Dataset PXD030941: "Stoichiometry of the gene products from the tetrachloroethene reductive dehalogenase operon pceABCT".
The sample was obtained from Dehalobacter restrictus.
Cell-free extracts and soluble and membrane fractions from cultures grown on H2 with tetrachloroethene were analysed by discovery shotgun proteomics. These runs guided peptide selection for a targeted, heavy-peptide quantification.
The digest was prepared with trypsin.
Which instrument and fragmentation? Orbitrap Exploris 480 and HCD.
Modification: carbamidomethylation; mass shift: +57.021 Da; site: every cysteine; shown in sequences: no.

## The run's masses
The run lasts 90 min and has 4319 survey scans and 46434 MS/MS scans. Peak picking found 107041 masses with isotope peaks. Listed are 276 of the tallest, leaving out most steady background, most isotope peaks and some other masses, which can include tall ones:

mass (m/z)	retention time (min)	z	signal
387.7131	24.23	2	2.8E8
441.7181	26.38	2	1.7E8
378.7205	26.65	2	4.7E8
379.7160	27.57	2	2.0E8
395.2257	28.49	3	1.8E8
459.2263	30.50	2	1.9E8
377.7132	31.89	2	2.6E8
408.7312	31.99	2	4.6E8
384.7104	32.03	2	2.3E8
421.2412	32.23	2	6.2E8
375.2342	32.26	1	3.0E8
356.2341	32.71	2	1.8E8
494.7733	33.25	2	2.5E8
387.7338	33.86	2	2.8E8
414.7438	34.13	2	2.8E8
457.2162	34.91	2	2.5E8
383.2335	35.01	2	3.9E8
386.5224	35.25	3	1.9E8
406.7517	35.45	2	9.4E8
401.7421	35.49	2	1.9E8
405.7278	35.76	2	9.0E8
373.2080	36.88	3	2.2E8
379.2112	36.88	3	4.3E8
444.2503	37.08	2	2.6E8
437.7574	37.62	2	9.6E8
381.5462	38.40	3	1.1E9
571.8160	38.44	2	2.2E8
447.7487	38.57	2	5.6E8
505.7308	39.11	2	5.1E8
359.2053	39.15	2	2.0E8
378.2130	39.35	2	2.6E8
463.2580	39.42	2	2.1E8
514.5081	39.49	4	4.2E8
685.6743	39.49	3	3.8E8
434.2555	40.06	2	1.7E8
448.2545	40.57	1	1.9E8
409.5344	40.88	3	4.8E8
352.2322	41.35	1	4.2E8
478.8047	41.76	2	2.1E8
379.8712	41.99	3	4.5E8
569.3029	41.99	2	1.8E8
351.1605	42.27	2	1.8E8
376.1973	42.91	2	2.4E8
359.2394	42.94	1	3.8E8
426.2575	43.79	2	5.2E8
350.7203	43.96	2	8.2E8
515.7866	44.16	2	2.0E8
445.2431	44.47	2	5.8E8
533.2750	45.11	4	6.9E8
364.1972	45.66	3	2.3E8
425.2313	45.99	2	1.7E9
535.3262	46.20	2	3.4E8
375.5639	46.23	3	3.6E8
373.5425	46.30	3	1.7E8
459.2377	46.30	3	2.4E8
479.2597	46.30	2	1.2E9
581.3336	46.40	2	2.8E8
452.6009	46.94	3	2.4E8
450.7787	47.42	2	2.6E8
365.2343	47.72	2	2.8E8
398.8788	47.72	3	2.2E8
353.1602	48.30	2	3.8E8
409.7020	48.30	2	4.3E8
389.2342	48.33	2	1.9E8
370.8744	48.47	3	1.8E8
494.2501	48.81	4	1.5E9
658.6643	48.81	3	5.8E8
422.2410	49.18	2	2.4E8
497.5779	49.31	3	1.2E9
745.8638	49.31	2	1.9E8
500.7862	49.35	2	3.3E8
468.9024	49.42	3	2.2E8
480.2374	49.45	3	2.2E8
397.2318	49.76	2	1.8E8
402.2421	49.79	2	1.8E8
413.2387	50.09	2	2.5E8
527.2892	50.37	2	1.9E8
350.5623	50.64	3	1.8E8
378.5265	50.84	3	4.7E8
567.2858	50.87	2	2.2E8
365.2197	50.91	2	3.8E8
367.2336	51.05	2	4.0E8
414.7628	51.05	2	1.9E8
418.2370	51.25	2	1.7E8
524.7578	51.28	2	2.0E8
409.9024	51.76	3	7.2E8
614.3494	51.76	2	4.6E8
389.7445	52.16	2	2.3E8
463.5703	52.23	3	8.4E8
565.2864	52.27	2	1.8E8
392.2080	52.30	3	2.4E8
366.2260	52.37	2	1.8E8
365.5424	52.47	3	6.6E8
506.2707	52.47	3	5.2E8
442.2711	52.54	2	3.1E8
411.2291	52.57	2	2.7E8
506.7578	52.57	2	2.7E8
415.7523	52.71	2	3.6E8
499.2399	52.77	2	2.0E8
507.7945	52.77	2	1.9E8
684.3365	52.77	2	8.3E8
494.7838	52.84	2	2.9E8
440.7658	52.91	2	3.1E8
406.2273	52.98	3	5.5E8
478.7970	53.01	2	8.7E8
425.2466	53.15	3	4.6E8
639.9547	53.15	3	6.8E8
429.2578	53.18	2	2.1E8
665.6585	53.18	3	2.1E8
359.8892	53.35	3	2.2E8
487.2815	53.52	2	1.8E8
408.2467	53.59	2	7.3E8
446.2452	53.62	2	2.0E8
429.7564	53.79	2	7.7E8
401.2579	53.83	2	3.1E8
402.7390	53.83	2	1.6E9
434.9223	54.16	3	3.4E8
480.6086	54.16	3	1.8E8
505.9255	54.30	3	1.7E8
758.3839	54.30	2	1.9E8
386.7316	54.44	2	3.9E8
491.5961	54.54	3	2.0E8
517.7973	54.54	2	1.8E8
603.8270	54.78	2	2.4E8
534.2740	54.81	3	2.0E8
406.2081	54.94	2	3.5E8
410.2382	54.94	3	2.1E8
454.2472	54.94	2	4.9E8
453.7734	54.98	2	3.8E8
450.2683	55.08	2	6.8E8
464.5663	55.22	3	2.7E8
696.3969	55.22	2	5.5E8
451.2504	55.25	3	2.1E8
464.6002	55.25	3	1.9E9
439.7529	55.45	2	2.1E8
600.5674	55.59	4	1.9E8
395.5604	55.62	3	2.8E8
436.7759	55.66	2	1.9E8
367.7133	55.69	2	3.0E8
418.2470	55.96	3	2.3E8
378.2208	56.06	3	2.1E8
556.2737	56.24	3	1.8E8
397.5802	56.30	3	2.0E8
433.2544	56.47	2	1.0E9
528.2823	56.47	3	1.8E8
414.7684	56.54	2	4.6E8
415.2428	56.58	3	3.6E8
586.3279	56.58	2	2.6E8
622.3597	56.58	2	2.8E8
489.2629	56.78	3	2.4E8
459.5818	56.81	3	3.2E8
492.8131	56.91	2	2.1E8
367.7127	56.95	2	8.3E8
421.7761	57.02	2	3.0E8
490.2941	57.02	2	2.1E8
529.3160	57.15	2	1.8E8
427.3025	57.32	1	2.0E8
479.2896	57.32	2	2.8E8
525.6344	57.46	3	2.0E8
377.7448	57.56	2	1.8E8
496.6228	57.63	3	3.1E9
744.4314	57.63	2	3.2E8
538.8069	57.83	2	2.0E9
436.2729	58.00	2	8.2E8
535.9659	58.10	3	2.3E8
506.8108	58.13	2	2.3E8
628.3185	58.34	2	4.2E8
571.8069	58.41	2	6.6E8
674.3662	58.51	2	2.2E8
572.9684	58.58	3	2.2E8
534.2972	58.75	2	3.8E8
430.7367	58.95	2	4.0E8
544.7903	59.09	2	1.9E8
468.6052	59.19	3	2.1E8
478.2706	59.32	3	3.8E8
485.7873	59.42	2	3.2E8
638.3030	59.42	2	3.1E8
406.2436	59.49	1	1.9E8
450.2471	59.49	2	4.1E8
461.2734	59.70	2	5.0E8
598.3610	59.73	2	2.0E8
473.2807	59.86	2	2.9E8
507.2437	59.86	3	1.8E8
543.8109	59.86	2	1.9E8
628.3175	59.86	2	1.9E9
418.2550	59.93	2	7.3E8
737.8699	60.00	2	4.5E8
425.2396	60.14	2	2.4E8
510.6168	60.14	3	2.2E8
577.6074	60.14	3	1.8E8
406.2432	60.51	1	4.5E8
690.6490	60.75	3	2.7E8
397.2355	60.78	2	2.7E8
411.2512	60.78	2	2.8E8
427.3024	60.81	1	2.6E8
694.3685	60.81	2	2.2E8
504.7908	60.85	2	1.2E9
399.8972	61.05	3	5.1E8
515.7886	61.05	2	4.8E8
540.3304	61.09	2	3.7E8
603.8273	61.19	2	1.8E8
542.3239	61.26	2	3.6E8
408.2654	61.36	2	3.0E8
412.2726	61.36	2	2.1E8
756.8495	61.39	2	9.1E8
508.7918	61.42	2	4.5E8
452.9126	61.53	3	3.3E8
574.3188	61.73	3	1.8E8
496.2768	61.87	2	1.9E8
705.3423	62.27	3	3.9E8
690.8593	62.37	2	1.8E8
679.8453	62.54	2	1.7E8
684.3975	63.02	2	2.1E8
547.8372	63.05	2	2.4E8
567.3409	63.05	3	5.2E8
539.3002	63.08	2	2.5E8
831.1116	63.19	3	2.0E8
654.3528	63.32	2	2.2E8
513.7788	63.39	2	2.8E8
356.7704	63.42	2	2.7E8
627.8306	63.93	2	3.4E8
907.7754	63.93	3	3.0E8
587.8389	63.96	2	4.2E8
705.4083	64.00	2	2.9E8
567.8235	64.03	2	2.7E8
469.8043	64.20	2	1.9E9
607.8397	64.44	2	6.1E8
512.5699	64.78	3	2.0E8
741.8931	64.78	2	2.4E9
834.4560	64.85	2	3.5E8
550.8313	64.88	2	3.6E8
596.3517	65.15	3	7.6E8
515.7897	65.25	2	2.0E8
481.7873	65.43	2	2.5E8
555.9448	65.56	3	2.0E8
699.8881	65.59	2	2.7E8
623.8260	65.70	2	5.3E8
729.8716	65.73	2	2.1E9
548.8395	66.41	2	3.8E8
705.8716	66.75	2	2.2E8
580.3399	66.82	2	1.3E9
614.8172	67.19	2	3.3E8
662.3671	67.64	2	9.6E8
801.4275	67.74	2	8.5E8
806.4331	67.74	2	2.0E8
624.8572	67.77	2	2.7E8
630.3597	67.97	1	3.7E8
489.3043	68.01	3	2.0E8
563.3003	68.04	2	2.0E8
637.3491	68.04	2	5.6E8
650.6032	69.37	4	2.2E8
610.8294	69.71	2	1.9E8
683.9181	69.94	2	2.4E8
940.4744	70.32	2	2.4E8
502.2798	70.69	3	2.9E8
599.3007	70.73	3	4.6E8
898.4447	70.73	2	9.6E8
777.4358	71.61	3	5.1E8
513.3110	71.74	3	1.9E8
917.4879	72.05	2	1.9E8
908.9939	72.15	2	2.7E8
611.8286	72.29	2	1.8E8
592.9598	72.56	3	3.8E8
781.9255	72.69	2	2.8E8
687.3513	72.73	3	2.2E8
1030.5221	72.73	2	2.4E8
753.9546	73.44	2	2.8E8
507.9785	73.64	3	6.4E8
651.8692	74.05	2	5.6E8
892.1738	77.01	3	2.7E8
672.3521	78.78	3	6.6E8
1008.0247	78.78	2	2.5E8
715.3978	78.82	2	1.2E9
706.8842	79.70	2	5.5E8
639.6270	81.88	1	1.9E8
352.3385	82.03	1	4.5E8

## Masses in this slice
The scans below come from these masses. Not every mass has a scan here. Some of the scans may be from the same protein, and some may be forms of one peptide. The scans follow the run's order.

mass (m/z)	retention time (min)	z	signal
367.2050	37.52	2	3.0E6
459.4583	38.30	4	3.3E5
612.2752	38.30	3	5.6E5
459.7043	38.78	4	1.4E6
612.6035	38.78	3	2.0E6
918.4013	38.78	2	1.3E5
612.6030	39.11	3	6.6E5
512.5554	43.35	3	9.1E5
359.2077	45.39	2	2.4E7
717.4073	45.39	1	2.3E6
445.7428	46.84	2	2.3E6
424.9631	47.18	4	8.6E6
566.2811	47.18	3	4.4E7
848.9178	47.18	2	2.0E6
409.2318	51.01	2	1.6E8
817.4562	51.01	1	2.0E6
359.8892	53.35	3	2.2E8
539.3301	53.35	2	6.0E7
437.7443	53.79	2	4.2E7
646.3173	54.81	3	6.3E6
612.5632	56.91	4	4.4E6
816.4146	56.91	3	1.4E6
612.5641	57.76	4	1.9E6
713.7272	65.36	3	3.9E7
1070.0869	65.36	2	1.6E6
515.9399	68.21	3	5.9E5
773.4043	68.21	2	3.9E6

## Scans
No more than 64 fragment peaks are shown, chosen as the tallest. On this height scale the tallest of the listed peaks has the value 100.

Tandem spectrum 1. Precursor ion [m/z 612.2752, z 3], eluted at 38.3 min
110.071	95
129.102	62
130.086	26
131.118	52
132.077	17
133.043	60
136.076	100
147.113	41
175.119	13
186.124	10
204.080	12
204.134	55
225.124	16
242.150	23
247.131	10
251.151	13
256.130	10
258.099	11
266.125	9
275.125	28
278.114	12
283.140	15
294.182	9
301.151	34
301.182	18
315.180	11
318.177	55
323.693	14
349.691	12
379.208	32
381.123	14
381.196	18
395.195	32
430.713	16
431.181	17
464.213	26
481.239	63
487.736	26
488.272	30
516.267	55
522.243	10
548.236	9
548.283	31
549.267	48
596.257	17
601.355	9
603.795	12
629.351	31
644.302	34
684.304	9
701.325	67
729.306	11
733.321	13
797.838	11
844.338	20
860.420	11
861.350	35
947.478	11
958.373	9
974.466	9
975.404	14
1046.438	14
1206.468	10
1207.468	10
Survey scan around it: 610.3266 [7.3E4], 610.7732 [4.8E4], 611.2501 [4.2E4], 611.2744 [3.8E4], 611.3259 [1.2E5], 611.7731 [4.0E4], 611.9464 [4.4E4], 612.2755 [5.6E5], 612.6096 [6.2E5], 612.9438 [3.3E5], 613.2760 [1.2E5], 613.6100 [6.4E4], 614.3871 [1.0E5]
What each peak is: imm. H at 110.071, y1-H2O at 129.102, y1-NH3 at 130.086, imm. C(cam) at 133.043, imm. Y at 136.076, y1 at 147.113, y2-H2O at 186.124, y2 at 204.134, b2-NH3 at 225.124, b2 at 242.150, HH-CO internal at 247.131, HI internal at 251.151, QH internal at 266.125, HH internal at 275.125, YN internal at 278.114, y3-NH3 at 301.151, b5++ at 315.180, y3 at 318.177, b3 at 379.208, CGY internal at 381.123, b6++ at 395.195, b7++ at 430.713, y7++ at 431.181, y4-NH3 at 464.213, y4 at 481.239, b8++ at 487.736, a4 at 488.272, b4 at 516.267, HHIC internal at 548.236, b10++ at 596.257, a5 at 601.355, b5 at 629.351, y5 at 644.302, y6-NH3 at 684.304, y6 at 701.325, b7 at 860.420, y7 at 861.350, y8-NH3 at 958.373, b8 at 974.466, y8 at 975.404, y9 at 1046.438, y10 at 1206.468, y10 isotope at 1207.468
Peptide candidates:
#1 LQHHICANCGYYNGK | near certain, 99%

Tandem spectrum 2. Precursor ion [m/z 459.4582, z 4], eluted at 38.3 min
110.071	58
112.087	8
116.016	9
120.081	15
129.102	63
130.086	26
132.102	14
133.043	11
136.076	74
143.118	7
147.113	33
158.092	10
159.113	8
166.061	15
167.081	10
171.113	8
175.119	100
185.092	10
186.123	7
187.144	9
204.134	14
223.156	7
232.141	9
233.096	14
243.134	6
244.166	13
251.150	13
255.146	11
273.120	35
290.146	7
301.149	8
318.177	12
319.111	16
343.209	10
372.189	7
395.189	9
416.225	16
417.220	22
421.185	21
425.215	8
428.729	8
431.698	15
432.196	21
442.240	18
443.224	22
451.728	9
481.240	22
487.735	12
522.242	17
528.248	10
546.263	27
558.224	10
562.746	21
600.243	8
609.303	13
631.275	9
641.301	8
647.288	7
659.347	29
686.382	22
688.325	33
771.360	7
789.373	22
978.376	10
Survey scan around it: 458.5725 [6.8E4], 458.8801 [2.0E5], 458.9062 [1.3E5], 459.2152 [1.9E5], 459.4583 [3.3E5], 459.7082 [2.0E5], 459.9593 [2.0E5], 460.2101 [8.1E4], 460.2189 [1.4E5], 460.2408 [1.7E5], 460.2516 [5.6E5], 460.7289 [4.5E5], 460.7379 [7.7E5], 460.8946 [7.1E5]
The same neutral mass as scan 1, in a different charge state and at about the same time. The peaks in common include that scan's b8++, y1, y2, y3 and y4.
What each peak is: imm. H at 110.071, y1-H2O at 129.102, y1-NH3 at 130.086, imm. C(cam) at 133.043, imm. Y at 136.076, y1 at 147.113, y2-H2O at 186.123, y2 at 204.134, y3-NH3 at 301.149, y3 at 318.177, y4 at 481.240, b8++ at 487.735
Peptide candidates:
#1 LQHHICANCGYYNGK | very likely, 90%

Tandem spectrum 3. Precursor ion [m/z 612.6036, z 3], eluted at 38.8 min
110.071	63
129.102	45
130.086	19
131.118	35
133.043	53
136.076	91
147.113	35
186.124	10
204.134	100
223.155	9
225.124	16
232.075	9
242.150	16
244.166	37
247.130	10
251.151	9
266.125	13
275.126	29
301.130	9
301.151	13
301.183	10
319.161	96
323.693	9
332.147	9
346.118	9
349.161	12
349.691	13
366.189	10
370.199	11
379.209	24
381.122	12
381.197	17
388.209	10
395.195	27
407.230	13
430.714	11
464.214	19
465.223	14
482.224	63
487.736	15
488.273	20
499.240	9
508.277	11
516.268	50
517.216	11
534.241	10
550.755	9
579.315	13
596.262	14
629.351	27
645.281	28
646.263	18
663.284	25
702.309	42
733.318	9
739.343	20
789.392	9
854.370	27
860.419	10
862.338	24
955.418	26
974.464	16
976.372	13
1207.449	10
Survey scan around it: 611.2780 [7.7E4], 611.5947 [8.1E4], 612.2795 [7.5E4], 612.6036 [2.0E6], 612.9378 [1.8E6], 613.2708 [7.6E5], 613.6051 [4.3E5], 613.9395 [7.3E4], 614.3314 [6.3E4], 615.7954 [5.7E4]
Compared with scan 1, this peptide measures about 0.99 Da heavier. The peaks in common include that scan's b6++, b7, b7++, b8, b8++, b10++, y1 and y2. Shifted by that mass: that scan's y3 to 319.161, y4 to 482.224, y5 to 645.281, y6 to 702.309, y7 to 862.338.
What each peak is: imm. H at 110.071, y1-H2O at 129.102, y1-NH3 at 130.086, imm. C(cam) at 133.043, imm. Y at 136.076, y1 at 147.113, y2-H2O at 186.124, y2 at 204.134, HI-CO internal at 223.155, b2-NH3 at 225.124, CA internal at 232.075, b2 at 242.150, HH-CO internal at 247.130, HI internal at 251.151, QH internal at 266.125, HH internal at 275.126, y3-H2O at 301.151, y3 at 319.161, CAN internal at 346.118, b3 at 379.209, CGY internal at 381.122, HHI internal at 388.209, b6++ at 395.195, b7++ at 430.714, y4-H2O at 464.214, y4 at 482.224, b8++ at 487.736, a4 at 488.273, b4-NH3 at 499.240, b4 at 516.268, b10++ at 596.262, b5 at 629.351, y5 at 645.281, y6 at 702.309, b7 at 860.419, y7 at 862.338, b8 at 974.464, y10 at 1207.449
Peptide candidates:
#1 LQHHICANCGYYN[+0.9840]GK | near certain, 99%

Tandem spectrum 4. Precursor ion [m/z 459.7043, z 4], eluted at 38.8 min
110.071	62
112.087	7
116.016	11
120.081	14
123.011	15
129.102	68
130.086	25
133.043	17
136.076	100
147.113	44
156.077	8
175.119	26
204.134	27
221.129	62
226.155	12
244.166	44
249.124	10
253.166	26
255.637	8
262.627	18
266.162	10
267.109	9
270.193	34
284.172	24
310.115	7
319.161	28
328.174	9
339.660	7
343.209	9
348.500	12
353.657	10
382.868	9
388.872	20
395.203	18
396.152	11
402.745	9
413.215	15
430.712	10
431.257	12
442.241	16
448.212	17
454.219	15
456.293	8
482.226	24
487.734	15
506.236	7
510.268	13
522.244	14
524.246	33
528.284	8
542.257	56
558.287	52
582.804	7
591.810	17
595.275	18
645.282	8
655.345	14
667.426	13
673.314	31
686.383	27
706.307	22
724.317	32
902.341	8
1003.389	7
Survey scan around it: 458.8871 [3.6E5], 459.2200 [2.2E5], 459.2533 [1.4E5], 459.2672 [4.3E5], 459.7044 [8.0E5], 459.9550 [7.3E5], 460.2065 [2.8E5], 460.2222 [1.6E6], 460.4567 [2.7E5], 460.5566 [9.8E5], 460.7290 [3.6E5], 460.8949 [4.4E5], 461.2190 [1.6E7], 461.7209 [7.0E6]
Same neutral mass as scan 3, at another charge and at about the same time. Shared peaks include that scan's b7++, b8++, y1, y2, y3, y4 and y5.
What each peak is: imm. H at 110.071, y1-H2O at 129.102, y1-NH3 at 130.086, imm. C(cam) at 133.043, imm. Y at 136.076, y1 at 147.113, y2 at 204.134, y3 at 319.161, b7++ at 430.712, y4 at 482.226, b8++ at 487.734, y5 at 645.282
Peptide candidates:
#1 LQHHICANCGYYN[+0.9840]GK | near certain, 99%

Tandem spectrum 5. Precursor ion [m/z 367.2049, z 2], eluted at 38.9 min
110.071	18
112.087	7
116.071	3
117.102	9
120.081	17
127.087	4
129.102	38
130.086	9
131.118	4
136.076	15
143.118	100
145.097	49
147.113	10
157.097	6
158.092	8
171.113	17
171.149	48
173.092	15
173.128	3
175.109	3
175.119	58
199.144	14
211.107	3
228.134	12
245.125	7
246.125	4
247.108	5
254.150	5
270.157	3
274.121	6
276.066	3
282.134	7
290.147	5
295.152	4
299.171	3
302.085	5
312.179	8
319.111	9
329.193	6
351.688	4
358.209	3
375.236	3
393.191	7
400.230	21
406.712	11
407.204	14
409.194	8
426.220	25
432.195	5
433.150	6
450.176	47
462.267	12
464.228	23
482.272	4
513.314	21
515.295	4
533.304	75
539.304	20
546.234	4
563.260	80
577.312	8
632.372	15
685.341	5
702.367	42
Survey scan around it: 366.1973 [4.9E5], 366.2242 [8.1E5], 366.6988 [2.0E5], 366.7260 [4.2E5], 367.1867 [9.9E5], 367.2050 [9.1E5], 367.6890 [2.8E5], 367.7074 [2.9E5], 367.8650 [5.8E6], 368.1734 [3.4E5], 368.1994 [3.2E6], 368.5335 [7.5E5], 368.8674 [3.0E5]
What each peak is: imm. R-NH3 at 112.087, a2 at 129.102, b2 at 157.097, y1-NH3 at 158.092, y1 at 175.119, y3-CH4SO at 329.193, y3 at 393.191, y4-CH4SO at 400.230, y4 at 464.228, y5-CH4SO at 513.314, y5 at 577.312
Peptide candidates:
#1 GVIAAM[+15.9949]R | very likely, 85%
#2 GVLSMAR | long shot, 5%
More than one sequence is compatible with the scan.

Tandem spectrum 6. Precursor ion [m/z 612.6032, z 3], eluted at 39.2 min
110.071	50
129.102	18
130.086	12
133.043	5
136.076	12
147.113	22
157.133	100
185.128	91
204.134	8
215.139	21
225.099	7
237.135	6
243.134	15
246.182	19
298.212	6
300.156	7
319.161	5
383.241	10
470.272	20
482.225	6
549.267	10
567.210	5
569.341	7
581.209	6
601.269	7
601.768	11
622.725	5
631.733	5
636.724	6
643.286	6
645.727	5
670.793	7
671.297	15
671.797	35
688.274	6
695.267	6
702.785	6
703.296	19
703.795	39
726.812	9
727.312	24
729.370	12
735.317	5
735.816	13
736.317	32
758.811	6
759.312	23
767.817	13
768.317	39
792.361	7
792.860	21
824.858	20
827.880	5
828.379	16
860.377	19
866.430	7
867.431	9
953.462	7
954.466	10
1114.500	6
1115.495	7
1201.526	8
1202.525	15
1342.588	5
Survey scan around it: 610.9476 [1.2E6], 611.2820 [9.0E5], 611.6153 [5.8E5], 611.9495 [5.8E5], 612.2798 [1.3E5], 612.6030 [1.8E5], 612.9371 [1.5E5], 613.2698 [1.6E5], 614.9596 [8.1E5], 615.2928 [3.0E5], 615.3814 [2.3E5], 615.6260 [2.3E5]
Same neutral mass as scan 4, at another charge and at about the same time. The peaks in common include scan 4's y1, y2, y3 and y4.
What each peak is: imm. H at 110.071, y1-H2O at 129.102, y1-NH3 at 130.086, imm. C(cam) at 133.043, imm. Y at 136.076, y1 at 147.113, y2 at 204.134, y3 at 319.161, y4 at 482.225
Peptide candidates:
#1 LQHHICANCGYYN[+0.9840]GK | likely, 65%
#2 another sequence or form | long shot, 35%

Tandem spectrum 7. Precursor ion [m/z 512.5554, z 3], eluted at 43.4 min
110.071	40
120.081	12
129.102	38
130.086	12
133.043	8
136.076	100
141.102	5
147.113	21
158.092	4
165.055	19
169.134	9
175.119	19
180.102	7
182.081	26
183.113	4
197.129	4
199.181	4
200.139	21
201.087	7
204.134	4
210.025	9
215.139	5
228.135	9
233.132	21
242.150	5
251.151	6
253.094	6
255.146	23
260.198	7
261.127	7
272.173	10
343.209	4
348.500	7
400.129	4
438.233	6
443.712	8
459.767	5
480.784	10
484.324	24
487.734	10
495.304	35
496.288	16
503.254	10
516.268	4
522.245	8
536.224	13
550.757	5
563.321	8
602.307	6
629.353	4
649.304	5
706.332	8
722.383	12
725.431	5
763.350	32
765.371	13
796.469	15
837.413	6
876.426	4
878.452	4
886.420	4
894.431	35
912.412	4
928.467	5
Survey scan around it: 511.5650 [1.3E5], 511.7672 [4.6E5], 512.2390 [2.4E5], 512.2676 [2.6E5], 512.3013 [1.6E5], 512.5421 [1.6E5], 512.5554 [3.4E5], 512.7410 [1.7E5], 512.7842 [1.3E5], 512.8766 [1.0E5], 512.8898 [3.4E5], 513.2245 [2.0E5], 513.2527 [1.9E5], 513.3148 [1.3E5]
Relative to scan 1, this peptide measures about 299.16 Da lighter. Recurring here: scan 1's b2, b4, b5 and b8++. Moved by the same mass: that scan's y4 to 182.081 (y1 here).
What each peak is: imm. H at 110.071, imm. C(cam) at 133.043, imm. Y at 136.076, y1 at 182.081, b2 at 242.150, b8++ at 487.734, b4 at 516.268, b5 at 629.353
Peptide candidates:
#1 LQHHICANCGYY | likely, 75%
#2 another sequence or form | long shot, 25%

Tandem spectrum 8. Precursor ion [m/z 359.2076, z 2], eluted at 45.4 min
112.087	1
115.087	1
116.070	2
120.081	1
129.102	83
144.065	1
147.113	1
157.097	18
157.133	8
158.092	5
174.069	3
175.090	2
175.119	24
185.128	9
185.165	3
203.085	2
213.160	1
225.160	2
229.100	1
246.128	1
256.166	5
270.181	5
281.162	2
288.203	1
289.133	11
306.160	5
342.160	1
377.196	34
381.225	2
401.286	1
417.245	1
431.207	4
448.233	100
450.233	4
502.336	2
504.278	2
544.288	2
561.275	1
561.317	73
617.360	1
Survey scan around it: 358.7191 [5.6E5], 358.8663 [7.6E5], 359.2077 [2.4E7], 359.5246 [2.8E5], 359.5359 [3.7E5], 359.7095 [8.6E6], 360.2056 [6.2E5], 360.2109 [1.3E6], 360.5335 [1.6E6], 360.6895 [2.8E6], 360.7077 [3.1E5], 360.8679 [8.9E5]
Compared with scan 5, the neutral mass is about 15.99 Da lighter. The peaks in common include scan 5's b2 and y1. Moved by the same mass: scan 5's y3 to 377.196, y4 to 448.233, y5 to 561.317.
What each peak is: imm. R-NH3 at 112.087, a2 at 129.102, b2 at 157.097, IA-CO internal at 157.133, y1-NH3 at 158.092, AM-CO internal at 175.090, y1 at 175.119, IA internal at 185.128, VI-CO internal at 185.165, AM internal at 203.085, VI internal at 213.160, IAA internal at 256.166, b3 at 270.181, y5++ at 281.162, y2-NH3 at 289.133, y2 at 306.160, y3 at 377.196, y4-NH3 at 431.207, y4 at 448.233, y5-NH3 at 544.288, y5 at 561.317
Peptide candidates:
#1 GVIAAMR | near certain, 98%

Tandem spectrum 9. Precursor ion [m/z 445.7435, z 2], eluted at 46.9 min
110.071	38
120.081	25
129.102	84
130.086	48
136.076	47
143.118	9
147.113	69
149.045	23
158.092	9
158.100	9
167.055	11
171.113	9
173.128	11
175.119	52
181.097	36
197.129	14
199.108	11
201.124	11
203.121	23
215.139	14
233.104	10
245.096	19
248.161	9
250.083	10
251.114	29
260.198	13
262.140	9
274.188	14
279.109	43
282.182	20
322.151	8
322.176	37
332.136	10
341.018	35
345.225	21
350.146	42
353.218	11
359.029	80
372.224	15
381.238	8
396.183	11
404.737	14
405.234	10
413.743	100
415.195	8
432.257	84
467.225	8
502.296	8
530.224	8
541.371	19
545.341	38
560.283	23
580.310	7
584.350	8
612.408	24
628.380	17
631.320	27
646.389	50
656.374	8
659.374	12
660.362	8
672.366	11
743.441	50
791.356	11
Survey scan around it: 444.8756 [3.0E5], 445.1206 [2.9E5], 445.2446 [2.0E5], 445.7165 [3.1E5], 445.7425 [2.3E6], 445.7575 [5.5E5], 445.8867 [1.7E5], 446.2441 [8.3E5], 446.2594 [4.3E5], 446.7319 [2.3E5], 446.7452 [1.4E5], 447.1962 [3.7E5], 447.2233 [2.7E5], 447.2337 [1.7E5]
What each peak is: y1-NH3 at 158.092, y1 at 175.119, b2-CH4SO at 181.097, b2 at 245.096, y3 at 345.225, y7++ at 372.224, precursor-CH4SO++ at 413.743, y4 at 432.257, y5 at 545.341, y6-H2O at 628.380, y6 at 646.389, y7 at 743.441
Peptide candidates:
#1 M[+15.9949]PTISGLR | near certain, 99%

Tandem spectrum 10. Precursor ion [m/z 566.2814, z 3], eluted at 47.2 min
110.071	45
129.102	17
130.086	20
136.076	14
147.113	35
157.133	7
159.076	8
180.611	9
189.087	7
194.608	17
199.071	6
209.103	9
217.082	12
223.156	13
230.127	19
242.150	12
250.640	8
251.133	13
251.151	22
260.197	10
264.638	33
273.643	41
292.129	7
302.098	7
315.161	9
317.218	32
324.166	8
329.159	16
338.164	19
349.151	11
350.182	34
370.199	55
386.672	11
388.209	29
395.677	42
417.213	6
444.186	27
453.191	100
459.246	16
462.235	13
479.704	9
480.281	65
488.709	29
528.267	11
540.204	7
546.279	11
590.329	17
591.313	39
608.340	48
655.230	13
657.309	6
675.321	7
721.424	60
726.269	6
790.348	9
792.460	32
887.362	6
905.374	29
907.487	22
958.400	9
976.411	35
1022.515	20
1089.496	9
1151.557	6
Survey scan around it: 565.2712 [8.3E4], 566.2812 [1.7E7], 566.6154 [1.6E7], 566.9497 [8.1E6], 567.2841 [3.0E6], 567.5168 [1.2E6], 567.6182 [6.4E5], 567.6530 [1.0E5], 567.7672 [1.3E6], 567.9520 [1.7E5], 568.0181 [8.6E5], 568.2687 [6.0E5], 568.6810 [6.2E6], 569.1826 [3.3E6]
What each peak is: imm. H at 110.071, y1-H2O at 129.102, y1-NH3 at 130.086, imm. Y at 136.076, y1 at 147.113, AS internal at 159.076, SE-CO internal at 189.087, b3++ at 194.608, SE-H2O internal at 199.071, HA internal at 209.103, SE internal at 217.082, a2 at 223.156, b4++ at 230.127, LQ internal at 242.150, b2 at 251.151, y2 at 260.197, b5-H2O++ at 264.638, b5++ at 273.643, QY internal at 292.129, DDA internal at 302.098, y3 at 317.218, b6-H2O++ at 329.159, b6++ at 338.164, QYG internal at 349.151, b3-H2O at 370.199, b7-H2O++ at 386.672, b3 at 388.209, b7++ at 395.677, b8-H2O++ at 444.186, b8++ at 453.191, b4 at 459.246, LQYG internal at 462.235, b9-H2O++ at 479.704, y4 at 480.281, b9++ at 488.709, b5-H2O at 528.267, b5 at 546.279, y5-NH3 at 591.313, y5 at 608.340, b6-H2O at 657.309, b6 at 675.321, y6 at 721.424, b7 at 790.348, y7 at 792.460, b8-H2O at 887.362, b8 at 905.374, y8 at 907.487, b9-H2O at 958.400, b9 at 976.411, y9 at 1022.515, b10 at 1089.496, y10 at 1151.557
Peptide candidates:
#1 HIHASEDDALQYGIK | near certain, 99%

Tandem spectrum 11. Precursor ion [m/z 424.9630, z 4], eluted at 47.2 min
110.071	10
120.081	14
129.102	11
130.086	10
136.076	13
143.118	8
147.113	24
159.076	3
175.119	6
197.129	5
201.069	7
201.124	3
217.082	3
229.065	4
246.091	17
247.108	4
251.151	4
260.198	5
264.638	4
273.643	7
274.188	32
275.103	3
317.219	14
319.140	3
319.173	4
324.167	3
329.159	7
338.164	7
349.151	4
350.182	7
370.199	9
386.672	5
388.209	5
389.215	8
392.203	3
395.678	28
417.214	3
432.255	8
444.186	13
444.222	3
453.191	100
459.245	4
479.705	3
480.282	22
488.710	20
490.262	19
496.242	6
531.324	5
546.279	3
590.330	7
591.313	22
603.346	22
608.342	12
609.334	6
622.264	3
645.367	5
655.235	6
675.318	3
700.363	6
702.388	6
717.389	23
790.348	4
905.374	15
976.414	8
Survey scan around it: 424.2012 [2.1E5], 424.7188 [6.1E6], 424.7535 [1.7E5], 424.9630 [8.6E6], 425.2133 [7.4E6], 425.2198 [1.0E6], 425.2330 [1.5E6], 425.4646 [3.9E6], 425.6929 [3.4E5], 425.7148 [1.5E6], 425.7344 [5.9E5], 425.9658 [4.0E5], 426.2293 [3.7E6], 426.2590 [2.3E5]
The same neutral mass as scan 10, at another charge and at about the same time. Shared peaks include that scan's b8++, b9, b9++, y1, y2, y3, y4 and y5.
What each peak is: imm. H at 110.071, y1-H2O at 129.102, y1-NH3 at 130.086, imm. Y at 136.076, y1 at 147.113, AS internal at 159.076, SE internal at 217.082, b2 at 251.151, y2 at 260.198, b5-H2O++ at 264.638, b5++ at 273.643, y3 at 317.219, b6-H2O++ at 329.159, b6++ at 338.164, QYG internal at 349.151, b3-H2O at 370.199, b7-H2O++ at 386.672, b3 at 388.209, b7++ at 395.678, b8-H2O++ at 444.186, b8++ at 453.191, b4 at 459.245, b9-H2O++ at 479.705, y4 at 480.282, b9++ at 488.710, b5 at 546.279, y5-NH3 at 591.313, y5 at 608.342, b6 at 675.318, b7 at 790.348, b8 at 905.374, b9 at 976.414
Peptide candidates:
#1 HIHASEDDALQYGIK | near certain, 99%
Further peaks fit a co-eluting peptide: FGNVLGSR [z=2] - y1 at 175.119, b3 at 319.140, y3 at 319.173, y4 at 432.255, y5 at 531.324, y6 at 645.367, y7 at 702.388

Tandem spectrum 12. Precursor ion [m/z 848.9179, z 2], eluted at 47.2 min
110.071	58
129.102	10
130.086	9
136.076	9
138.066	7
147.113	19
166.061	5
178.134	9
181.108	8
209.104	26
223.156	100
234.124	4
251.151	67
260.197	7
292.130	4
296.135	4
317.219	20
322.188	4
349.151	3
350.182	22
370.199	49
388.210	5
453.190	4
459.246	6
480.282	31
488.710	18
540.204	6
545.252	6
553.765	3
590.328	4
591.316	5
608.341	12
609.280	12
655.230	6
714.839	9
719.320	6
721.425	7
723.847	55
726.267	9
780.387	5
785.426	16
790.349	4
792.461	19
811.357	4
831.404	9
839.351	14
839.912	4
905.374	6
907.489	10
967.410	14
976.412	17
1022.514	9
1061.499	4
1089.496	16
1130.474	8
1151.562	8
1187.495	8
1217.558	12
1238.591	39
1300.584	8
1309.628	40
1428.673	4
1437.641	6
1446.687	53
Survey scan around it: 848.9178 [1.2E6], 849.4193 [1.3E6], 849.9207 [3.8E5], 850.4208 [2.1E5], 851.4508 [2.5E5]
Same neutral mass as scan 10, in a different charge state and at about the same time. The peaks in common include that scan's y3, y4, y5, y6, y7, y8, y9 and y10.
What each peak is: imm. H at 110.071, y1-H2O at 129.102, y1-NH3 at 130.086, imm. Y at 136.076, y1 at 147.113, HA-CO internal at 181.108, HA internal at 209.104, a2 at 223.156, b2 at 251.151, y2 at 260.197, QY internal at 292.130, HAS internal at 296.135, y3 at 317.219, IHA internal at 322.188, QYG internal at 349.151, b3-H2O at 370.199, b3 at 388.210, b8++ at 453.190, b4 at 459.246, y4 at 480.282, b9++ at 488.710, b10++ at 545.252, y5-NH3 at 591.316, y5 at 608.341, b11++ at 609.280, y13-H2O++ at 714.839, b13++ at 719.320, y6 at 721.425, y13++ at 723.847, y14++ at 780.387, b7 at 790.349, y7 at 792.461, precursor-H2O++ at 839.912, b8 at 905.374, y8 at 907.489, b9 at 976.412, y9 at 1022.514, a10 at 1061.499, b10 at 1089.496, y10 at 1151.562, b11 at 1217.558, y11 at 1238.591, y12 at 1309.628, y13-H2O at 1428.673, b13 at 1437.641, y13 at 1446.687
Peptide candidates:
#1 HIHASEDDALQYGIK | near certain, 99%

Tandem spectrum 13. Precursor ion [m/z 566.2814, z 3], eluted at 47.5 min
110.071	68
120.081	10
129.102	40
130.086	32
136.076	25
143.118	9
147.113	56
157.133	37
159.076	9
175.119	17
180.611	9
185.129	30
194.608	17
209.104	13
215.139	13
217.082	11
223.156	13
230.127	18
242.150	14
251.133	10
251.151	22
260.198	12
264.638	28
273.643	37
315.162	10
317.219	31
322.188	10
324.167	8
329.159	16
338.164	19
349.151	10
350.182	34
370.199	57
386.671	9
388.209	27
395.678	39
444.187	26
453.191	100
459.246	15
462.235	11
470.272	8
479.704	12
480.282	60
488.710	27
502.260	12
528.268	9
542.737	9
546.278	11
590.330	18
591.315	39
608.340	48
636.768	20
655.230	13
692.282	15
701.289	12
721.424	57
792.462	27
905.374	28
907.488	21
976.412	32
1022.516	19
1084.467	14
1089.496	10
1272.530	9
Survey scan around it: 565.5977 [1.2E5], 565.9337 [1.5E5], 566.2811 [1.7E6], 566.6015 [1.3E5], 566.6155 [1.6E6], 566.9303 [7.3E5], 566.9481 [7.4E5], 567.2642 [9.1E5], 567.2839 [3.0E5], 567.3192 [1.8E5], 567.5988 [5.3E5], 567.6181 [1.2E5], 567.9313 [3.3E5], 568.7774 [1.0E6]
The same precursor as scan 10 and at about the same time. Recurring here: scan 10's y2, y3, y4, y5, y6, y7, y8 and y9.
What each peak is: imm. H at 110.071, y1-H2O at 129.102, y1-NH3 at 130.086, imm. Y at 136.076, y1 at 147.113, AL-CO internal at 157.133, AS internal at 159.076, AL internal at 185.129, b3++ at 194.608, HA internal at 209.104, SE internal at 217.082, a2 at 223.156, b4++ at 230.127, LQ internal at 242.150, b2 at 251.151, y2 at 260.198, b5-H2O++ at 264.638, b5++ at 273.643, y3 at 317.219, IHA internal at 322.188, b6-H2O++ at 329.159, b6++ at 338.164, QYG internal at 349.151, b3-H2O at 370.199, b7-H2O++ at 386.671, b3 at 388.209, b7++ at 395.678, b8-H2O++ at 444.187, b8++ at 453.191, b4 at 459.246, LQYG internal at 462.235, b9-H2O++ at 479.704, y4 at 480.282, b9++ at 488.710, b5-H2O at 528.268, b5 at 546.278, y5-NH3 at 591.315, y5 at 608.340, y6 at 721.424, y7 at 792.462, b8 at 905.374, y8 at 907.488, b9 at 976.412, y9 at 1022.516, b10 at 1089.496
Peptide candidates:
#1 HIHASEDDALQYGIK | near certain, 99%

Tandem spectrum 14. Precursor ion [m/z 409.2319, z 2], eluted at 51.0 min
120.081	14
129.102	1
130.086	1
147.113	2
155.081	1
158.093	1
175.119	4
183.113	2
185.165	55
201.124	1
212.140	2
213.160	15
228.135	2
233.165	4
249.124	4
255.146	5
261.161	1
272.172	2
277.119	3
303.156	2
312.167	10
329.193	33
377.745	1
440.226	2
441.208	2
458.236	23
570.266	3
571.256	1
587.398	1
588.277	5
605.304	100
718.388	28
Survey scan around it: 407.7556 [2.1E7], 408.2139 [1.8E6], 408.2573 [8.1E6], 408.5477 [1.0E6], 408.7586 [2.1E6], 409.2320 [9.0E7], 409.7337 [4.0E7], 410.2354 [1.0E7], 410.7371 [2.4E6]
What each peak is: imm. F at 120.081, GP internal at 155.081, y1-NH3 at 158.093, y1 at 175.119, a2 at 185.165, b2 at 213.160, LF-CO internal at 233.165, FE-CO internal at 249.124, y2-NH3 at 255.146, LF internal at 261.161, y2 at 272.172, FE internal at 277.119, y5++ at 303.156, y3-NH3 at 312.167, y3 at 329.193, y4-H2O at 440.226, y4-NH3 at 441.208, y4 at 458.236, y5-NH3 at 588.277, y5 at 605.304, y6 at 718.388
Peptide candidates:
#1 VLFEGPR | near certain, 99%

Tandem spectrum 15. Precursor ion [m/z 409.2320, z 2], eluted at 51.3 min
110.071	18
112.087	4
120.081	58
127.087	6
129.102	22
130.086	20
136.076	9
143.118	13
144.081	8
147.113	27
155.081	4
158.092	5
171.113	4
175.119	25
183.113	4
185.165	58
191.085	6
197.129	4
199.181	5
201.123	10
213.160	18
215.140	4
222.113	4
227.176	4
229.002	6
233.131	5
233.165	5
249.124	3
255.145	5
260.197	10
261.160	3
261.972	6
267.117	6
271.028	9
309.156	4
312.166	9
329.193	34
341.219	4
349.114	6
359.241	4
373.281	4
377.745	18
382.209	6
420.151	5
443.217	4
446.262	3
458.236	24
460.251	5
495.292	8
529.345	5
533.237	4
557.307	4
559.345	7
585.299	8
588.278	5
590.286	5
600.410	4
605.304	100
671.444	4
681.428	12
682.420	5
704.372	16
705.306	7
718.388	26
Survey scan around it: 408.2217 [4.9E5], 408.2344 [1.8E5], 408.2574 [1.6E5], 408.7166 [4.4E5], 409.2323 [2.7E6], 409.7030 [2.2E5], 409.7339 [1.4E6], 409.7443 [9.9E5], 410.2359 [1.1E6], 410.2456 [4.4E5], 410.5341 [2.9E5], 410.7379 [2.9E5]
The same precursor as scan 14 and at about the same time. The peaks in common include that scan's b2, y1, y3, y4, y5 and y6.
What each peak is: imm. R-NH3 at 112.087, imm. F at 120.081, GP-CO internal at 127.087, GP internal at 155.081, y1-NH3 at 158.092, y1 at 175.119, a2 at 185.165, b2 at 213.160, LF-CO internal at 233.165, y2-NH3 at 255.145, LF internal at 261.160, y3-NH3 at 312.166, y3 at 329.193, y4 at 458.236, y5-NH3 at 588.278, y5 at 605.304, y6 at 718.388
Peptide candidates:
#1 VLFEGPR | near certain, 99%

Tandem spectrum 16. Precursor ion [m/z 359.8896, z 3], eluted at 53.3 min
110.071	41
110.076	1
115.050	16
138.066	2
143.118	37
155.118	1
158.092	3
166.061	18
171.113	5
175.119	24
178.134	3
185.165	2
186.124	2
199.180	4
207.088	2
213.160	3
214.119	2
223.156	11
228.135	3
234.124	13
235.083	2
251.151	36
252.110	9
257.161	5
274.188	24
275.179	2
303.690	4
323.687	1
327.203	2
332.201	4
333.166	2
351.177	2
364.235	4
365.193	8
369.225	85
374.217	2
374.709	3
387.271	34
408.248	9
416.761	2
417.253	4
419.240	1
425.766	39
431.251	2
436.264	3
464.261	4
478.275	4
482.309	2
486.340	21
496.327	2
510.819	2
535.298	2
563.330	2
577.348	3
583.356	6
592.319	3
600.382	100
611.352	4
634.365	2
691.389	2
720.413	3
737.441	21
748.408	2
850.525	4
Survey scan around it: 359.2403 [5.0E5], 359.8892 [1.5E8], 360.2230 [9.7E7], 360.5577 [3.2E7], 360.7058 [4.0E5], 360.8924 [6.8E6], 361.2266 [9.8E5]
What each peak is: imm. H at 110.071, b2 at 115.050, GI-CO internal at 143.118, y1-NH3 at 158.092, GI internal at 171.113, y1 at 175.119, VL-CO internal at 185.165, NV-CO internal at 186.124, VL internal at 213.160, NV internal at 214.119, LH-CO internal at 223.156, b3 at 228.135, LH internal at 251.151, HN internal at 252.110, y2-NH3 at 257.161, y2 at 274.188, NVL internal at 327.203, HNV internal at 351.177, ILH internal at 364.235, LHN internal at 365.193, y6++ at 369.225, y3 at 387.271, y7-NH3++ at 417.253, y7++ at 425.766, LHNV internal at 464.261, b5 at 478.275, y8++ at 482.309, y4 at 486.340, y9++ at 510.819, y5-NH3 at 583.356, b6 at 592.319, y5 at 600.382, b7 at 691.389, y6-NH3 at 720.413, y6 at 737.441, y7 at 850.525
Peptide candidates:
#1 GGILHNVLVR | near certain, 99%

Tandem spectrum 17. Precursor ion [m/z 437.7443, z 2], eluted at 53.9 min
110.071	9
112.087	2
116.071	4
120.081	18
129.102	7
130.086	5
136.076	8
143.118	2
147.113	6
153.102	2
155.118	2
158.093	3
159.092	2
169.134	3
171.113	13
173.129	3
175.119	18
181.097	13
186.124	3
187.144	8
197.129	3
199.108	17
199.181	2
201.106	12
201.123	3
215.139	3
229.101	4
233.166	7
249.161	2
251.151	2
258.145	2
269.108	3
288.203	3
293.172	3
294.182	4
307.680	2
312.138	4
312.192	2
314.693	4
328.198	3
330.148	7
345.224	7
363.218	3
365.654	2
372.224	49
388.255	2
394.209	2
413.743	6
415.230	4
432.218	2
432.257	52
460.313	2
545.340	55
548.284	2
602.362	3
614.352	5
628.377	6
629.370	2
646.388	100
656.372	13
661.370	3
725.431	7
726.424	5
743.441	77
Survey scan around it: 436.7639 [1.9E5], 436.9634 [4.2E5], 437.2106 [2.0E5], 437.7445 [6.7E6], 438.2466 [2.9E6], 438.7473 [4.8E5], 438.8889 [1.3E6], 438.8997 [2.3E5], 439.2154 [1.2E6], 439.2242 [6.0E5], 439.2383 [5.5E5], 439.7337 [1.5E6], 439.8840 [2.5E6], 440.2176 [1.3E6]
Relative to scan 9, the neutral mass is about 16.00 Da lighter. Recurring here: that scan's y1, y3, y4, y5, y6, y7 and y7++. Shifted by that mass: scan 9's b2 to 229.101.
What each peak is: imm. R-NH3 at 112.087, GL-CO internal at 143.118, y1-NH3 at 158.093, GL internal at 171.113, IS-CO internal at 173.129, y1 at 175.119, PT-H2O internal at 181.097, TI-CO internal at 187.144, TI-H2O internal at 197.129, PT internal at 199.108, a2 at 201.106, IS internal at 201.123, TI internal at 215.139, b2 at 229.101, ISG internal at 258.145, y2 at 288.203, PTI-H2O internal at 294.182, b3-H2O at 312.138, PTI internal at 312.192, y6-H2O++ at 314.693, y3-NH3 at 328.198, b3 at 330.148, y3 at 345.224, y7-H2O++ at 363.218, y7++ at 372.224, y4-NH3 at 415.230, y4 at 432.257, y5 at 545.340, y6-H2O at 628.377, y6 at 646.388, y7-H2O at 725.431, y7 at 743.441
Peptide candidates:
#1 MPTISGLR | near certain, 99%

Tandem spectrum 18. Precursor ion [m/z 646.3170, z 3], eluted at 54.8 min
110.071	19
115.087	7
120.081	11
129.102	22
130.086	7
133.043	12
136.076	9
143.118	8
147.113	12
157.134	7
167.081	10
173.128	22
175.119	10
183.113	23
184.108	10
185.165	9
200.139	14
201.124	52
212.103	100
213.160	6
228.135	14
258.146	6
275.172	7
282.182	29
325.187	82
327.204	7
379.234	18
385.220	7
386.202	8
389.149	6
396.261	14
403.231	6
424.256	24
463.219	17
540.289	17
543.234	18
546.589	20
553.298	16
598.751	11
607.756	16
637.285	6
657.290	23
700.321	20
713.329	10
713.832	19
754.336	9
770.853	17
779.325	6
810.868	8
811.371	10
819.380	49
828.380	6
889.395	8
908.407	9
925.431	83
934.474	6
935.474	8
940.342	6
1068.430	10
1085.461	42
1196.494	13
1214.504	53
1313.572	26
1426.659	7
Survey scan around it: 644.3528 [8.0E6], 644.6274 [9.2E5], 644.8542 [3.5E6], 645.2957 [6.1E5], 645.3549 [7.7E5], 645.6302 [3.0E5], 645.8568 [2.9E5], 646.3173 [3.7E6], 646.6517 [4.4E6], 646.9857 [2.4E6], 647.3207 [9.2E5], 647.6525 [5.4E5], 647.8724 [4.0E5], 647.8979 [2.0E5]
What each peak is: imm. H at 110.071, y1-H2O at 129.102, y1-NH3 at 130.086, imm. C(cam) at 133.043, y1 at 147.113, a2 at 173.128, b2-H2O at 183.113, PN-CO internal at 184.108, LV-CO internal at 185.165, NL-CO internal at 200.139, b2 at 201.124, PN internal at 212.103, LV internal at 213.160, NL internal at 228.135, y2-NH3 at 258.146, y2 at 275.172, b3-H2O at 282.182, PNL internal at 325.187, NLV internal at 327.204, b4-H2O at 379.234, y3-H2O at 385.220, y3-NH3 at 386.202, VEC internal at 389.149, y3 at 403.231, VPNL internal at 424.256, y7++ at 463.219, y4 at 540.289, y8++ at 543.234, y13+++ at 546.589, PNLVE internal at 553.298, y9-H2O++ at 598.751, y9++ at 607.756, y10++ at 657.290, y5 at 700.321, PNLVEC internal at 713.329, y11++ at 713.832, y12++ at 770.853, PQCHQQ internal at 779.325, y13-NH3++ at 810.868, y13-NH3++ isotope at 811.371, y13++ at 819.380, y6 at 828.380, y7-NH3 at 908.407, y7 at 925.431, y8-NH3 at 1068.430, y8 at 1085.461, y9-H2O at 1196.494, y9 at 1214.504, y10 at 1313.572, y11 at 1426.659
Peptide candidates:
#1 LSVPNLVECPQCHQQK | near certain, 99%

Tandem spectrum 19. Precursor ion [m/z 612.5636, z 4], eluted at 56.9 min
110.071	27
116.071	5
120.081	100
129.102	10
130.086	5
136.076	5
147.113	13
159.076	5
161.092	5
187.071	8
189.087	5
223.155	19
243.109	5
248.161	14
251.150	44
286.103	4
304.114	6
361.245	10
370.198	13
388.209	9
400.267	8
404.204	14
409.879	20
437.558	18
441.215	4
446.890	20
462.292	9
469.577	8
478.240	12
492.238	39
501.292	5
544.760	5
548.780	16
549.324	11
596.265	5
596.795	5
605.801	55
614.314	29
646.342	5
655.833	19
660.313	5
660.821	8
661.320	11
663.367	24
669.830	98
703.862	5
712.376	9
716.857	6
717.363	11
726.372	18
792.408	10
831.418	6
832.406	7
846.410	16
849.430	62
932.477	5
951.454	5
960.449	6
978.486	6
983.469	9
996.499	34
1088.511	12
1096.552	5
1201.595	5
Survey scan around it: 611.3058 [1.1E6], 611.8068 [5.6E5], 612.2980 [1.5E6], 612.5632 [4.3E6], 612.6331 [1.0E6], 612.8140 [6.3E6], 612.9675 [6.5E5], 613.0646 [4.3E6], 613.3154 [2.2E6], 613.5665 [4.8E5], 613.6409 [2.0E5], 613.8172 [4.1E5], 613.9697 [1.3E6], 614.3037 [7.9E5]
What each peak is: imm. H at 110.071, y2-NH3++ at 116.071, imm. F at 120.081, y1-H2O at 129.102, y1-NH3 at 130.086, y1 at 147.113, GE-CO internal at 159.076, ST-CO internal at 161.092, GE internal at 187.071, ST internal at 189.087, a2 at 223.155, NQ internal at 243.109, y2 at 248.161, b2 at 251.150, y3 at 361.245, b3-H2O at 370.198, b3 at 388.209, b10+++ at 404.204, b11+++ at 446.890, y4 at 462.292, b8++ at 492.238, b4 at 501.292, b9++ at 548.780, y5 at 549.324, b10-H2O++ at 596.795, b10++ at 605.801, y6-NH3 at 646.342, b11-H2O++ at 660.821, b11-NH3++ at 661.320, y6 at 663.367, b11++ at 669.830, b6 at 717.363, b12++ at 726.372, y7 at 792.408, y8-H2O at 831.418, y8-NH3 at 832.406, b7 at 846.410, y8 at 849.430, y9-H2O at 978.486, b8 at 983.469, y9 at 996.499, b9 at 1096.552
Peptide candidates:
#1 HLHLSEEHINQLFGENSTLTK | near certain, 99%

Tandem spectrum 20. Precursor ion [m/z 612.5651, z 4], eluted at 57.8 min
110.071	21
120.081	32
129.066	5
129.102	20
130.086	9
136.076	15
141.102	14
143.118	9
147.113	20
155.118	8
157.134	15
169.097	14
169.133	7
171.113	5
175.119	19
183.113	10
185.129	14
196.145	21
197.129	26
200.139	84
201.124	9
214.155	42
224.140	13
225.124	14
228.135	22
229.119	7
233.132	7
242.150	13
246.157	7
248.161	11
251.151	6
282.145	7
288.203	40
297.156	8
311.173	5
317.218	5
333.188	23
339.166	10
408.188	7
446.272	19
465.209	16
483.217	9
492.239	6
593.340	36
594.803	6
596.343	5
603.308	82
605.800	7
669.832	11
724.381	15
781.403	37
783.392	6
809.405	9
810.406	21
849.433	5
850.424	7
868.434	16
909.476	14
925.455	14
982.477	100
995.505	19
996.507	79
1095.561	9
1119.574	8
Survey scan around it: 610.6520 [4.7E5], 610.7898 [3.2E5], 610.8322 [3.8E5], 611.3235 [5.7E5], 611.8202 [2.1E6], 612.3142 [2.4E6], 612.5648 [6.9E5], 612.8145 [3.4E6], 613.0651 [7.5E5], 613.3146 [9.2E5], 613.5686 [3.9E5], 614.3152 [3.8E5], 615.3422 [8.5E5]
Same precursor as scan 19. Shared peaks include that scan's b2, b8++, b10++, b11++, y1, y2, y8 and y9.
What each peak is: imm. H at 110.071, imm. F at 120.081, y1-H2O at 129.102, y1-NH3 at 130.086, y1 at 147.113, y2 at 248.161, b2 at 251.151, b8++ at 492.239, b10++ at 605.800, b11++ at 669.832, y13-NH3++ at 724.381, y8 at 849.433, y9 at 996.507
Peptide candidates:
#1 HLHLSEEHINQLFGENSTLTK | very likely, 90%

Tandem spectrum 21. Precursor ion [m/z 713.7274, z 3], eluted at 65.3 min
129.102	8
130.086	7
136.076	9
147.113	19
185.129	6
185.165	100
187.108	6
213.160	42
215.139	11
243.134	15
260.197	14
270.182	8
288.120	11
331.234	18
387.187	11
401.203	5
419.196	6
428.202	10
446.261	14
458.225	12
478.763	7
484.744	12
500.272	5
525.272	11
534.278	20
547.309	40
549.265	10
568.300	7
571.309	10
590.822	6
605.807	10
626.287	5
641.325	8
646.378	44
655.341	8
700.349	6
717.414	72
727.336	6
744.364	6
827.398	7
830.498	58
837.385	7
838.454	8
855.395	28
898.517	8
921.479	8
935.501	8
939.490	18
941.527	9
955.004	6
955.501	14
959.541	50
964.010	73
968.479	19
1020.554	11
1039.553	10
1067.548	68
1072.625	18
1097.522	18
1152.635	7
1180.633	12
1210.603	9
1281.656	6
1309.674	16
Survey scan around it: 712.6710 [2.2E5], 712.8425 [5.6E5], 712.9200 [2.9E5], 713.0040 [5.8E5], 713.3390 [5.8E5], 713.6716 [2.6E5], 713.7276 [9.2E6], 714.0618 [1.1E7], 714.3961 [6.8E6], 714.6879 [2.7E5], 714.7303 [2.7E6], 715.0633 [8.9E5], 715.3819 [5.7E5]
What each peak is: y1-H2O at 129.102, y1-NH3 at 130.086, y1 at 147.113, LA internal at 185.129, a2 at 185.165, b2 at 213.160, IE-CO internal at 215.139, IE internal at 243.134, y2 at 260.197, b3 at 270.182, TDA internal at 288.120, y3 at 331.234, AVTD internal at 387.187, TDAI internal at 401.203, y4 at 446.261, b10-H2O++ at 525.272, b10++ at 534.278, y5 at 547.309, b11++ at 590.822, y6 at 646.378, b12++ at 655.341, y7 at 717.414, y8 at 830.498, b9-H2O at 921.479, y17++ at 935.501, b9 at 939.490, y9-H2O at 941.527, y18-H2O++ at 955.004, y18-NH3++ at 955.501, y9 at 959.541, y18++ at 964.010, y19++ at 1020.554, a10 at 1039.553, b10 at 1067.548, y10 at 1072.625, a11 at 1152.635, b11 at 1180.633, b12 at 1309.674
Peptide candidates:
#1 VLGPARDETQIELAVTDAIK | near certain, 99%

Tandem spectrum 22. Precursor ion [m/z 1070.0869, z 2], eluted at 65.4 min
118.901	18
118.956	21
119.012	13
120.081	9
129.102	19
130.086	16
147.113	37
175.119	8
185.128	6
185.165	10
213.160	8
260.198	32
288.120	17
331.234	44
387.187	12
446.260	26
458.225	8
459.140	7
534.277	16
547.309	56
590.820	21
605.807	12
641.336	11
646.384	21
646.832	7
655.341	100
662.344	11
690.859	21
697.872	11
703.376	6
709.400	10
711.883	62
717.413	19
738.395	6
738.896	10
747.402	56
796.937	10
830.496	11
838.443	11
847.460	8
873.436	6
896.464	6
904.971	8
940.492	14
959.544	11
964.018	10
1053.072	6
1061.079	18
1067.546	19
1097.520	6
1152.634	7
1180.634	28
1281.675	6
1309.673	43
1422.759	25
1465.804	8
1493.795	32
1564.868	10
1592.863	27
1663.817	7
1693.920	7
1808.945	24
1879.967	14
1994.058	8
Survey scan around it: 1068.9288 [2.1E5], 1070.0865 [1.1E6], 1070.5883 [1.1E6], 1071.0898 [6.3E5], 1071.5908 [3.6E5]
The same neutral mass as scan 21, at another charge and at about the same time. Shared peaks include scan 21's y2, y3, y4, y5, y7, y8, y9 and y18++.
What each peak is: y1-H2O at 129.102, y1-NH3 at 130.086, y1 at 147.113, LA internal at 185.128, a2 at 185.165, b2 at 213.160, y2 at 260.198, TDA internal at 288.120, y3 at 331.234, AVTD internal at 387.187, y4 at 446.260, b10++ at 534.277, y5 at 547.309, b11++ at 590.820, b12-NH3++ at 646.832, b12++ at 655.341, b13-NH3++ at 703.376, b7 at 709.400, b13++ at 711.883, y7 at 717.413, b14-H2O++ at 738.395, b14-H2O++ isotope at 738.896, b14++ at 747.402, b15++ at 796.937, y8 at 830.496, b8 at 838.443, b16++ at 847.460, b17-NH3++ at 896.464, b17++ at 904.971, b18++ at 940.492, y9 at 959.544, y18++ at 964.018, precursor-H2O++ at 1061.079, b10 at 1067.546, a11 at 1152.634, b11 at 1180.634, a12 at 1281.675, b12 at 1309.673, b13 at 1422.759, a14 at 1465.804, b14 at 1493.795, a15 at 1564.868, b15 at 1592.863, b16 at 1693.920, b17 at 1808.945, b18 at 1879.967
Peptide candidates:
#1 VLGPARDETQIELAVTDAIK | near certain, 99%

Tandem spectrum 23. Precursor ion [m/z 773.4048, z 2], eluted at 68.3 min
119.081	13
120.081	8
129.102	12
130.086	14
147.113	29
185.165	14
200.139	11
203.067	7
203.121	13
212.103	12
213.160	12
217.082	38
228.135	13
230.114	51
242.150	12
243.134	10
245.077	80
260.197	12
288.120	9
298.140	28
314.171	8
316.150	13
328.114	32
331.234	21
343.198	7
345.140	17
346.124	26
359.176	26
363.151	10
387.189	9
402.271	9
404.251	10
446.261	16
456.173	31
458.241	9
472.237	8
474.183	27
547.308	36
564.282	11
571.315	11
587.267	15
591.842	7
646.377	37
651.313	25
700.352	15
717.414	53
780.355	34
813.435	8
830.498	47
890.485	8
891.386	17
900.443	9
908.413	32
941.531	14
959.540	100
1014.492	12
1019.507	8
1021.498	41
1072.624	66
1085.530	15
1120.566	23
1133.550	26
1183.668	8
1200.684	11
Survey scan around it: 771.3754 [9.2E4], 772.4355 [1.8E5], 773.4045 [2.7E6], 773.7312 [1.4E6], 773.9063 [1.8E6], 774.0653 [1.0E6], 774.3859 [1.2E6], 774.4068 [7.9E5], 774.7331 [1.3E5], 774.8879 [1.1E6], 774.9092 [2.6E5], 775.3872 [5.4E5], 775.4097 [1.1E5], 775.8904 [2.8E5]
Relative to scan 22, this peptide measures about 593.36 Da lighter. The peaks in common include scan 22's y1, y2, y3, y4, y5, y7, y8 and y9. Moved by the same mass: scan 22's b8 to 245.077 (b2 here), b10 to 474.183 (b4 here), b11 to 587.267 (b5 here).
What each peak is: y1-H2O at 129.102, y1-NH3 at 130.086, y1 at 147.113, TQ-H2O internal at 212.103, a2 at 217.082, TQ internal at 230.114, QI internal at 242.150, IE internal at 243.134, b2 at 245.077, y2 at 260.197, TDA internal at 288.120, VTD-H2O internal at 298.140, ELA internal at 314.171, VTD internal at 316.150, b3-H2O at 328.114, y3 at 331.234, TQI internal at 343.198, b3 at 346.124, AVTD internal at 387.189, y4 at 446.261, b4-H2O at 456.173, ETQI internal at 472.237, b4 at 474.183, y5 at 547.308, b5 at 587.267, y11-H2O++ at 591.842, y6 at 646.377, y7 at 717.414, y8 at 830.498, y9-H2O at 941.531, y9 at 959.540, y10 at 1072.624, y11 at 1200.684
Peptide candidates:
#1 DETQIELAVTDAIK | near certain, 99%
Further peaks fit a co-eluting peptide: VMQVIEEAGGAIVLQESCSGIK [z=3] - b3 at 359.176, y4 at 404.251, b4 at 458.241, y5 at 564.282, y6 at 651.313, y7 at 780.355, b8 at 900.443, y8 at 908.413, b10 at 1014.492, y9 at 1021.498, b11 at 1085.530, y10 at 1120.566

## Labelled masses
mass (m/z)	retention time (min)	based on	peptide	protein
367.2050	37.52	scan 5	GVIAAM[+15.9949]R	pduL
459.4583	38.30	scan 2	LQHHICANCGYYNGK	rpmF
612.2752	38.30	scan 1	LQHHICANCGYYNGK	rpmF
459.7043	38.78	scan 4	LQHHICANCGYYN[+0.9840]GK	rpmF
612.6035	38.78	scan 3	LQHHICANCGYYN[+0.9840]GK	rpmF
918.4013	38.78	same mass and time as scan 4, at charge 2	LQHHICANCGYYN[+0.9840]GK	rpmF
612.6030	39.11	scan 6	LQHHICANCGYYN[+0.9840]GK (uncertain)	rpmF, if the peptide is right
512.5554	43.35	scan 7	LQHHICANCGYY (uncertain)	rpmF, if the peptide is right
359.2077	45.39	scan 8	GVIAAMR	pduL
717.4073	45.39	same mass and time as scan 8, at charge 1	GVIAAMR	pduL
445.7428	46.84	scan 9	M[+15.9949]PTISGLR	-
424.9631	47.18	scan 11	HIHASEDDALQYGIK	pduL
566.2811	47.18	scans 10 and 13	HIHASEDDALQYGIK	pduL
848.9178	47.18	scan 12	HIHASEDDALQYGIK	pduL
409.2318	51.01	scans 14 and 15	VLFEGPR	pduL
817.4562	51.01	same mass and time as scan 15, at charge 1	VLFEGPR	pduL
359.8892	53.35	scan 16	GGILHNVLVR	pduL
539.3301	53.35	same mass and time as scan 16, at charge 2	GGILHNVLVR	pduL
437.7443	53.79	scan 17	MPTISGLR	-
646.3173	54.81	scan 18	LSVPNLVECPQCHQQK	rpmF
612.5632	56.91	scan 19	HLHLSEEHINQLFGENSTLTK	pduL
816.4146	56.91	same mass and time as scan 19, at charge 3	HLHLSEEHINQLFGENSTLTK	pduL
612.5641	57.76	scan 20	HLHLSEEHINQLFGENSTLTK	pduL
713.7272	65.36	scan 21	VLGPARDETQIELAVTDAIK	pduL
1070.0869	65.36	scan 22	VLGPARDETQIELAVTDAIK	pduL
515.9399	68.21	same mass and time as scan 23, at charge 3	DETQIELAVTDAIK	pduL
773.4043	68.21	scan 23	DETQIELAVTDAIK	pduL

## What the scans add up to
- Scans 1, 2, 3, 4 and 18: 2 peptides of Large ribosomal subunit protein bL32 (rpmF, A0A857DFU1). These scans cover residues 22-52 of its 59 residues. Scans 6 and 7 may belong here too.
- Scans 5, 8, 10, 11, 12, 13, 14, 15, 16, 19, 20, 21, 22 and 23: 7 peptides of Phosphate propanoyltransferase (pduL, A0A857DK33). These scans cover residues 14-34, 64-83, 116-137 and 144-160 of its 193 residues.